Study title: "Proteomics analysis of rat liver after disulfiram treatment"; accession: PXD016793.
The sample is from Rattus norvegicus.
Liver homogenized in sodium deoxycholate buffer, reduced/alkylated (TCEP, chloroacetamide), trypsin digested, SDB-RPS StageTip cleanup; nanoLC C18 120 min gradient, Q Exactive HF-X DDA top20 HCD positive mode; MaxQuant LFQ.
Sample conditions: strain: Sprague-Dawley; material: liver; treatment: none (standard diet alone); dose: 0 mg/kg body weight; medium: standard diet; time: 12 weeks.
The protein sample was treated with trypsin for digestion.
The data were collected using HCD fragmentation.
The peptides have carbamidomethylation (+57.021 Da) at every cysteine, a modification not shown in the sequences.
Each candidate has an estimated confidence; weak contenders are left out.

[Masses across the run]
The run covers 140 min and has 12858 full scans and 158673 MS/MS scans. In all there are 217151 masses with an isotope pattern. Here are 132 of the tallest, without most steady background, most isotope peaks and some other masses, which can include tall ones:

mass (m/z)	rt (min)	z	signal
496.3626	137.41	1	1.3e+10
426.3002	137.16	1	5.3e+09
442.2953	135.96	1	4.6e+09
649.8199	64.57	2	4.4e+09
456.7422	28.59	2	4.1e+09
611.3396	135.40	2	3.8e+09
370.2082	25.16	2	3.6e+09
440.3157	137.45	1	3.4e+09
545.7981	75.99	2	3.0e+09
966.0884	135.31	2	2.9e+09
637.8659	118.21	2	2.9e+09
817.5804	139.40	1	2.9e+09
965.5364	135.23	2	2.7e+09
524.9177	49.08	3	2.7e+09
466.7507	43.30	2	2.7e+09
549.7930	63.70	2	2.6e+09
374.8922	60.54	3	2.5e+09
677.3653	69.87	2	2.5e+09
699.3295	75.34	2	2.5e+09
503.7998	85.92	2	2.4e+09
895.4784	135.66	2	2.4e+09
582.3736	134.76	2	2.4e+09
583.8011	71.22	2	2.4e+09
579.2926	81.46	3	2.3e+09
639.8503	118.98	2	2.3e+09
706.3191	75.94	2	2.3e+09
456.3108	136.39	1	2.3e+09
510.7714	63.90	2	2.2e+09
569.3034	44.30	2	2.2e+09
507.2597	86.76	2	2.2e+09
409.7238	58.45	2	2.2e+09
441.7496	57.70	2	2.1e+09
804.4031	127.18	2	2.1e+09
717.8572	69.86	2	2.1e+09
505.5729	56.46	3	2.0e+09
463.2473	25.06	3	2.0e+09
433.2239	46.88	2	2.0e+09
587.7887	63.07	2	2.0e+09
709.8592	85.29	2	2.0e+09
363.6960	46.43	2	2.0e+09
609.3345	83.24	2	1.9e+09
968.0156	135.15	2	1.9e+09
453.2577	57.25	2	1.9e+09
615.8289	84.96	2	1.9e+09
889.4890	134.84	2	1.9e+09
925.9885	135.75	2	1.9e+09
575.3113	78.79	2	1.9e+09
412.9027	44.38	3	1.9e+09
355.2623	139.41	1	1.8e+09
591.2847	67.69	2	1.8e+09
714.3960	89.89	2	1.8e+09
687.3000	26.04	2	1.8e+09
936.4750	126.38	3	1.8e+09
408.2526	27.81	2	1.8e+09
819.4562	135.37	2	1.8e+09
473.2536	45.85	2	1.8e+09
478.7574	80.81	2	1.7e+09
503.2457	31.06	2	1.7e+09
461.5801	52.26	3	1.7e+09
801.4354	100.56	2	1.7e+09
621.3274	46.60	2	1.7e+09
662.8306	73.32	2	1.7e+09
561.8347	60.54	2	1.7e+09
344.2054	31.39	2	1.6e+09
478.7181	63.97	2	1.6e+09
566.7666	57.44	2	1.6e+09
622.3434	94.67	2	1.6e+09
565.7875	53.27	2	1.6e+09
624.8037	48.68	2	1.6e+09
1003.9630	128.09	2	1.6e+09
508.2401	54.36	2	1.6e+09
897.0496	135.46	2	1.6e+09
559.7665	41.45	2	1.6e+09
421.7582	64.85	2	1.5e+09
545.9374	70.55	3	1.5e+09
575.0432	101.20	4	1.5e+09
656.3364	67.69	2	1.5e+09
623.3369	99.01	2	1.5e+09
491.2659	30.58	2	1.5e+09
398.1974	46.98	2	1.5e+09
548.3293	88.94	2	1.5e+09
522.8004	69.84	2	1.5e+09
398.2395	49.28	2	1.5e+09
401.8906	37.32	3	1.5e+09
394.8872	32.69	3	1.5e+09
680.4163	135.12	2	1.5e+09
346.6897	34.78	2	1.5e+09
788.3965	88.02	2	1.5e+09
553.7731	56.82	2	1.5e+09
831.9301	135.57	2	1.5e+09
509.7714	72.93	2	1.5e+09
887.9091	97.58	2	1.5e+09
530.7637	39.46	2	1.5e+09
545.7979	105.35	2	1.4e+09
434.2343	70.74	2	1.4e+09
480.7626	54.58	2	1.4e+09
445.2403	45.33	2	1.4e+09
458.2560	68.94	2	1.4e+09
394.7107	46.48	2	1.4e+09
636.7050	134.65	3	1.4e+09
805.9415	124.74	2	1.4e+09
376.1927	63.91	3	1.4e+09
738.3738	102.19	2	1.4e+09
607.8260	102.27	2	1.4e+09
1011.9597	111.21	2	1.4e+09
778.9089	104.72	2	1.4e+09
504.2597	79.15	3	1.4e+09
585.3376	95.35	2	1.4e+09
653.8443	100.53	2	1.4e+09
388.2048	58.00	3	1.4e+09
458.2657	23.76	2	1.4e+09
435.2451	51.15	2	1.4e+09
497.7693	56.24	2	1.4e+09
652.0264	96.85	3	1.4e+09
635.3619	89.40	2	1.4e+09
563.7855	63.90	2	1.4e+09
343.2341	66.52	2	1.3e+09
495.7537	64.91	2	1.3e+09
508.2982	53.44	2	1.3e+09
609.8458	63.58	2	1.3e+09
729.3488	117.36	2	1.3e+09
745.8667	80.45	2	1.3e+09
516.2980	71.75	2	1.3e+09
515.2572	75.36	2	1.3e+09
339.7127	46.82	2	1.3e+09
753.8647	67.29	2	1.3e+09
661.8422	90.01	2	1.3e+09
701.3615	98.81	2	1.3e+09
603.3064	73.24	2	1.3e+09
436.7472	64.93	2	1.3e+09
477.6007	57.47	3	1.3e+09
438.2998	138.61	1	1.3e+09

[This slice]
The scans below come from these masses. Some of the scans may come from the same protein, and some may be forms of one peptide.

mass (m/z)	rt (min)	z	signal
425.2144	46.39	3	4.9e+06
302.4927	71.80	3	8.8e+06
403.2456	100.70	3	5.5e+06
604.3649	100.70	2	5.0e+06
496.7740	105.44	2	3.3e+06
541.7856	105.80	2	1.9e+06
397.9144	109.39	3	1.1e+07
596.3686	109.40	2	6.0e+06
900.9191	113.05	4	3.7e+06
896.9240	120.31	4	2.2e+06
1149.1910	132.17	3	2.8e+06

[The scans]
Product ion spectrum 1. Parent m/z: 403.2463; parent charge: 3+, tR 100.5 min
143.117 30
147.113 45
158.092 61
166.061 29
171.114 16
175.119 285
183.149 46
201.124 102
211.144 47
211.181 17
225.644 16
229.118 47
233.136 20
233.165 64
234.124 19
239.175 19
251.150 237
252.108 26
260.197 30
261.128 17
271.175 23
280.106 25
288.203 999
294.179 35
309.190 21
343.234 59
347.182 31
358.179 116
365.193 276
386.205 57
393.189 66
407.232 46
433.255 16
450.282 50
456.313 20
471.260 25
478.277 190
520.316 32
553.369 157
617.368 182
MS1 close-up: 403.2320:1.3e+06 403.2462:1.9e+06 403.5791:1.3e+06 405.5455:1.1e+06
Possible peptides: {"IHNLIPIM(+15.99)LK": "99%"}
From: Atypical kinase COQ8A, mitochondrial (Coq8a, Q5BJQ0)
Fragment assignments: y1 = 147.113, b2-H2O = 233.136, b2 = 251.150, y2 = 260.197, y5++ = 309.190, y3-CH4SO = 343.234, b3-H2O = 347.182, internal PIM(+15.99) = 358.179, b3 = 365.193, y3 = 407.232, a4 = 450.282, internal IPIM(+15.99) = 471.260, b4 = 478.277, y4 = 520.316, y5-CH4SO = 553.369, y5 = 617.368

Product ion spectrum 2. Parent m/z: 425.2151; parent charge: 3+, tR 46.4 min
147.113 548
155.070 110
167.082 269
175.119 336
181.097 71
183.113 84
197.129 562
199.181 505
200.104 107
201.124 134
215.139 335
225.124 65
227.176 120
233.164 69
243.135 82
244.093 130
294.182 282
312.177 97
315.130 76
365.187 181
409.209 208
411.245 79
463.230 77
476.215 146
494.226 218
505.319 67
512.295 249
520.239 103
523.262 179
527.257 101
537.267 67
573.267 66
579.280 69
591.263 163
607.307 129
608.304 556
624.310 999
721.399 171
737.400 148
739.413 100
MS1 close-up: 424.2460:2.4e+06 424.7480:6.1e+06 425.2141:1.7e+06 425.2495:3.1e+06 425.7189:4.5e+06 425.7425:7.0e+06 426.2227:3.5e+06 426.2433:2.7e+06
Possible peptides: {"DQYQNITVHR": "90%"}
From: X-ray repair cross complementing 5 (Xrcc5, A0ABK0LB79)
Fragment assignments: y1 = 175.119, b2 = 244.093, y2 = 312.177, y3 = 411.245, y4 = 512.295, y6 = 739.413

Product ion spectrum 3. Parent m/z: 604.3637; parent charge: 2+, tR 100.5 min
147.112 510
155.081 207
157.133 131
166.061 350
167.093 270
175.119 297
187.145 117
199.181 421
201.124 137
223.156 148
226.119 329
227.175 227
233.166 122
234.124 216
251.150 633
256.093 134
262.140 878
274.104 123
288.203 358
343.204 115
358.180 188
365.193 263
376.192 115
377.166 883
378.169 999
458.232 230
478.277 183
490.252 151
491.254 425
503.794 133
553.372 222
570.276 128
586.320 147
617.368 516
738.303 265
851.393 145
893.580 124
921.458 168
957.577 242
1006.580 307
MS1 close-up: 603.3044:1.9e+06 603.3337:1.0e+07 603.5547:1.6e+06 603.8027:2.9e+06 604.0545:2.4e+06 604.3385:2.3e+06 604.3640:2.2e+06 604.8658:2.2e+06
The same neutral mass as scan 1, in a different charge state and at about the same time. Shared peaks include that scan's b2, b3, b4, y1 and y5.
Possible peptides: {"IHNLIPIM(+15.99)LK": "99%"}
From: Atypical kinase COQ8A, mitochondrial (Coq8a, Q5BJQ0)
Fragment assignments: y1 = 147.112, a2 = 223.156, b2 = 251.150, internal PIM(+15.99) = 358.180, b3 = 365.193, b4 = 478.277, y5-CH4SO = 553.372, y5 = 617.368, y8-CH4SO = 893.580, y8 = 957.577

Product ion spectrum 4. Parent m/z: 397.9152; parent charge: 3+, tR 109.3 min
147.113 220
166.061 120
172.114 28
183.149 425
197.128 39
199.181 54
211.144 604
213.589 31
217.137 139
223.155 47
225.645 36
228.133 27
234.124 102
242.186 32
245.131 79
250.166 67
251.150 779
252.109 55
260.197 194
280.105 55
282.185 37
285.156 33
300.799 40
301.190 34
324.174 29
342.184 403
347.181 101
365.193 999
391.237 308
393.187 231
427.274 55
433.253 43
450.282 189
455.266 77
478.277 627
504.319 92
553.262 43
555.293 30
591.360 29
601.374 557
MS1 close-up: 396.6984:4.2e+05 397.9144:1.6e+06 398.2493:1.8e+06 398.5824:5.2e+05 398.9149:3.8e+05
Compared with scan 3, the neutral mass is about 15.99 Da lighter. The peaks in common include scan 3's b2, b3, b4 and y1. Moved by the same mass: scan 3's y5 to 601.374.
Possible peptides: {"IHNLIPIMLK": "99%"}
From: Atypical kinase COQ8A, mitochondrial (Coq8a, Q5BJQ0)
Fragment assignments: y1 = 147.113, internal IP-CO = 183.149, internal IP = 211.144, internal IM-CO = 217.137, a2 = 223.155, internal NL = 228.133, y2-H2O = 242.186, internal IM = 245.131, b2 = 251.150, internal HN = 252.109, y2 = 260.197, y5++ = 301.190, internal PIM = 342.184, b3-H2O = 347.181, b3 = 365.193, y3 = 391.237, a4 = 450.282, internal IPIM = 455.266, b4 = 478.277, y4 = 504.319, b5 = 591.360, y5 = 601.374

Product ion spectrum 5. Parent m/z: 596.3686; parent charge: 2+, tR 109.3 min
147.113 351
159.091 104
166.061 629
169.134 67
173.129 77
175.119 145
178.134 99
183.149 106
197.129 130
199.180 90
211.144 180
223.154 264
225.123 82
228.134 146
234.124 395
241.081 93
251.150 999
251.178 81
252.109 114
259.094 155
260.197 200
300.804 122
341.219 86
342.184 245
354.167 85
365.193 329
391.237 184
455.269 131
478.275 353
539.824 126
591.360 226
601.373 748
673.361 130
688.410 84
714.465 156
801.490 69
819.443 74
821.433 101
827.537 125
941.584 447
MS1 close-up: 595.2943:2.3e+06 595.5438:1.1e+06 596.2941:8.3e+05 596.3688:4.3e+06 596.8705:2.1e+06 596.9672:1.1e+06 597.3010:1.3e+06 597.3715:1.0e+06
The same neutral mass as scan 4, in a different charge state and at about the same time. Recurring here: that scan's b2, b3, b4, b5, y1, y2, y3 and y5.
Possible peptides: {"IHNLIPIMLK": "99%"}
From: Atypical kinase COQ8A, mitochondrial (Coq8a, Q5BJQ0)
Fragment assignments: y1 = 147.113, internal IP-CO = 183.149, internal IP = 211.144, a2 = 223.154, internal NL = 228.134, b2 = 251.150, internal HN = 252.109, y2 = 260.197, internal NLI = 341.219, internal PIM = 342.184, b3 = 365.193, y3 = 391.237, internal IPIM = 455.269, b4 = 478.275, y9++ = 539.824, b5 = 591.360, y5 = 601.373, b6 = 688.410, y6 = 714.465, b7 = 801.490, y7 = 827.537, y8 = 941.584

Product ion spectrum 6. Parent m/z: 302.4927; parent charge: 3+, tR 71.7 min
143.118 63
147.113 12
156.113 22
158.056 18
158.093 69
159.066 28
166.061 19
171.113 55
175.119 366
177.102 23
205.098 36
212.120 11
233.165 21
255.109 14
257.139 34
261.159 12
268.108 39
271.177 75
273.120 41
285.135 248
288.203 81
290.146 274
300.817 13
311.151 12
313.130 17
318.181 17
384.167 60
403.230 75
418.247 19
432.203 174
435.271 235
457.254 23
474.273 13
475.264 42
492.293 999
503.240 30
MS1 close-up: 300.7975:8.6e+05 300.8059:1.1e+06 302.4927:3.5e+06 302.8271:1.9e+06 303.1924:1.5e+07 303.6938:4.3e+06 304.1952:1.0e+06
Possible peptides: {"FHFAIDR": "85%"}
Fragment assignments: y1-NH3 = 158.093, y1 = 175.119, a2 = 257.139, y2-NH3 = 273.120, b2 = 285.135, y2 = 290.146, y3 = 403.230, b3 = 432.203, b4 = 503.240

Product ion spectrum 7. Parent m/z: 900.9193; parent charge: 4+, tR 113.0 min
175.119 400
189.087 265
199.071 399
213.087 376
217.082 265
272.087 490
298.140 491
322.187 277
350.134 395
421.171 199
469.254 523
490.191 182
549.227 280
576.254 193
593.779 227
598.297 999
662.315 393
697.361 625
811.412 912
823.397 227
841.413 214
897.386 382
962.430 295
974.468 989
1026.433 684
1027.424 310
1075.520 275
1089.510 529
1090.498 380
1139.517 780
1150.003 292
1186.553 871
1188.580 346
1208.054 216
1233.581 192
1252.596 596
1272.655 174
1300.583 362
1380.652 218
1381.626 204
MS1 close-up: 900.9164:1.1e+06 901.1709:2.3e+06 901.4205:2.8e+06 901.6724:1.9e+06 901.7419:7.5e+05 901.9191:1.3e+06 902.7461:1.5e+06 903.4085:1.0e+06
Possible peptides: {"ESVLQFHPQANIEAHHDSIM(+15.99)NPDYNVEFFR": "90%"}
From: SUMO-activating enzyme subunit 2 (Uba2, B1WC32)
Fragment assignments: y1 = 175.119, a2 = 189.087, b2-H2O = 199.071, internal PD = 213.087, b2 = 217.082, b3-H2O = 298.140, y2 = 322.187, y3 = 469.254, internal NPDY = 490.191, y9++ = 593.779, y4 = 598.297, y5 = 697.361, y6 = 811.412, b7-H2O = 823.397, b7 = 841.413, y7 = 974.468, y8 = 1089.510, y9 = 1186.553, b21++ = 1208.054, b11-H2O = 1233.581, y10 = 1300.583

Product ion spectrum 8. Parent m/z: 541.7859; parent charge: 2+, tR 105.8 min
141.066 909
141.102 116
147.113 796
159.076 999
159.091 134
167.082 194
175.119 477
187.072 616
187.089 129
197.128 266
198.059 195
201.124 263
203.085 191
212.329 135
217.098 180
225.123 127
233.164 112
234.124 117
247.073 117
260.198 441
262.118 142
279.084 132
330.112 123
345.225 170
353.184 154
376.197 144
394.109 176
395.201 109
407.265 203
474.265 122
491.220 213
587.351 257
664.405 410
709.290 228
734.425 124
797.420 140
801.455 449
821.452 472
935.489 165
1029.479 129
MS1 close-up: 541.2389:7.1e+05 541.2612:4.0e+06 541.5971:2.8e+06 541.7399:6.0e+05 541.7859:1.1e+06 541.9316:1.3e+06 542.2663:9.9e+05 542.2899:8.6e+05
Possible peptides: {"FNSFLEGLR": "99%"}
From: X-ray repair cross complementing 5 (Xrcc5, A0ABK0LB79)
Fragment assignments: y1 = 175.119, a2 = 234.124, b2 = 262.118, y3 = 345.225, y4 = 474.265, y5 = 587.351, y6 = 734.425, y7 = 821.452, y8 = 935.489

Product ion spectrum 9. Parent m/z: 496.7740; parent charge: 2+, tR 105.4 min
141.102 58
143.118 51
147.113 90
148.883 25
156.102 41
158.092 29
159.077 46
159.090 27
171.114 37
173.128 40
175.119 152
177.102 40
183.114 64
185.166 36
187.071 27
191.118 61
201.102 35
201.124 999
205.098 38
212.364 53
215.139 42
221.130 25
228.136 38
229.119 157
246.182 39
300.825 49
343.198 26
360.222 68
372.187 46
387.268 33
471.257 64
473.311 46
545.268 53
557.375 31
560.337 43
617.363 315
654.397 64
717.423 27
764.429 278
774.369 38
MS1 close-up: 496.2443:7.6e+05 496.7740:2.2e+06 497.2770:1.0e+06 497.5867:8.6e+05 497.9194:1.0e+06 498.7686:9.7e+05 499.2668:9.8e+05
Possible peptides: {"DLFGSLNVK": "99%"}
From: Lipid transferase CIDEB (Cideb, D3ZKI3)
Fragment assignments: y1 = 147.113, internal FG-CO = 177.102, a2 = 201.124, internal FG = 205.098, internal LN = 228.136, b2 = 229.119, y2 = 246.182, y3-NH3 = 343.198, y3 = 360.222, internal GSLN = 372.187, y4 = 473.311, y5 = 560.337, y6 = 617.363, y7 = 764.429

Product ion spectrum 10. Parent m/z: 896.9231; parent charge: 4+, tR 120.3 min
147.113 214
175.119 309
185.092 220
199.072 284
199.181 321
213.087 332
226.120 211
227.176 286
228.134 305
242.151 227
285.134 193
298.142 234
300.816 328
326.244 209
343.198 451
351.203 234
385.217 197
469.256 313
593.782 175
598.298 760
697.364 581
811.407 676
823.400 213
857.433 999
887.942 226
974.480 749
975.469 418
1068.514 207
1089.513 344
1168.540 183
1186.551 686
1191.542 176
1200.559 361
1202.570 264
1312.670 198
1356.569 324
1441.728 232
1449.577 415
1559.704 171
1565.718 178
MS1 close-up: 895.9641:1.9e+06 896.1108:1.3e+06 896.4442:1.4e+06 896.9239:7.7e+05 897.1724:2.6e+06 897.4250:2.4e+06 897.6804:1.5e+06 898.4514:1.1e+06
Relative to scan 7, this peptide measures about 15.98 Da lighter. Shared peaks include that scan's y3, y4, y5, y6, y7, y8, y9 and y9++.
Possible peptides: {"ESVLQFHPQANIEAHHDSIMNPDYNVEFFR": "90%"}
From: SUMO-activating enzyme subunit 2 (Uba2, B1WC32)
Fragment assignments: y1 = 175.119, internal PD-CO = 185.092, b2-H2O = 199.072, internal PD = 213.087, internal PQ = 226.120, internal NI = 228.134, internal LQ = 242.151, internal FH = 285.134, b3-H2O = 298.142, y3 = 469.256, y9++ = 593.782, y4 = 598.298, y5 = 697.364, y6 = 811.407, b7-H2O = 823.400, y7 = 974.480, b19-H2O++ = 1068.514, y8 = 1089.513, y9-H2O = 1168.540, y9 = 1186.551, b21-NH3++ = 1191.542

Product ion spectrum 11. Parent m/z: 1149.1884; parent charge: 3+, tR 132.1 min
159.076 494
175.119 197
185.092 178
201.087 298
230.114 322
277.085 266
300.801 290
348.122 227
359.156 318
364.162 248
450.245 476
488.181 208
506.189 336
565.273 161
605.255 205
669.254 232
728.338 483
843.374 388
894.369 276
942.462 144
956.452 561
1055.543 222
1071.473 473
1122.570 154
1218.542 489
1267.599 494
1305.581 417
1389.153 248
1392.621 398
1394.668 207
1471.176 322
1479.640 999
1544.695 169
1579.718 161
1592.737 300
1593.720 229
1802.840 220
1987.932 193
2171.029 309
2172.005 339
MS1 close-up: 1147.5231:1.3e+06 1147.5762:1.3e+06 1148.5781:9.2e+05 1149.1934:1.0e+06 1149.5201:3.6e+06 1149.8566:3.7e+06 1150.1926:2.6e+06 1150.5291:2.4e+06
Possible peptides: {"SAAEM(+15.99)YGSVPEHPSPSPLLSSSFDLDYDFQR": "99%"}
From: Heterogeneous nuclear ribonucleoprotein C, isoform CRA_a (Hnrnpc, A6KEG3)
Fragment assignments: b2 = 159.076, y1 = 175.119, internal PS = 185.092, internal AE = 201.087, b3 = 230.114, internal EM(+15.99) = 277.085, internal AEM(+15.99) = 348.122, b4 = 359.156, internal PEH = 364.162, y3 = 450.245, b5-H2O = 488.181, b5 = 506.189, y4 = 565.273, b6-CH4SO = 605.255, b6 = 669.254, y5 = 728.338, y6 = 843.374, b9-H2O = 894.369, y7 = 956.452, y8 = 1071.473, y9 = 1218.542, y22++ = 1267.599, y10 = 1305.581, y25++ = 1389.153, y11 = 1392.621, y12 = 1479.640, y13 = 1592.737, y15 = 1802.840, y19 = 2171.029

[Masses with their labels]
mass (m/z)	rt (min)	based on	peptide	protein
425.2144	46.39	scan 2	DQYQNITVHR	Xrcc5
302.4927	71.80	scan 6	FHFAIDR	-
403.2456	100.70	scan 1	IHNLIPIM(+15.99)LK	Coq8a
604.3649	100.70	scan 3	IHNLIPIM(+15.99)LK	Coq8a
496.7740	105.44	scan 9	DLFGSLNVK	Cideb
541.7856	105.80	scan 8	FNSFLEGLR	Xrcc5
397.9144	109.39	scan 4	IHNLIPIMLK	Coq8a
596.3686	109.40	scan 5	IHNLIPIMLK	Coq8a
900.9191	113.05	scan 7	ESVLQFHPQANIEAHHDSIM(+15.99)NPDYNVEFFR	Uba2
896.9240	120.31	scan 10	ESVLQFHPQANIEAHHDSIMNPDYNVEFFR	Uba2
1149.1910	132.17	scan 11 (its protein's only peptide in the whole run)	SAAEM(+15.99)YGSVPEHPSPSPLLSSSFDLDYDFQR	Hnrnpc (rests on one peptide)

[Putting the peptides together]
- Scans 2 and 8: 2 peptides of X-ray repair cross complementing 5 (Xrcc5, A0ABK0LB79). These scans cover residues 216-225 and 800-808 of its 876 residues.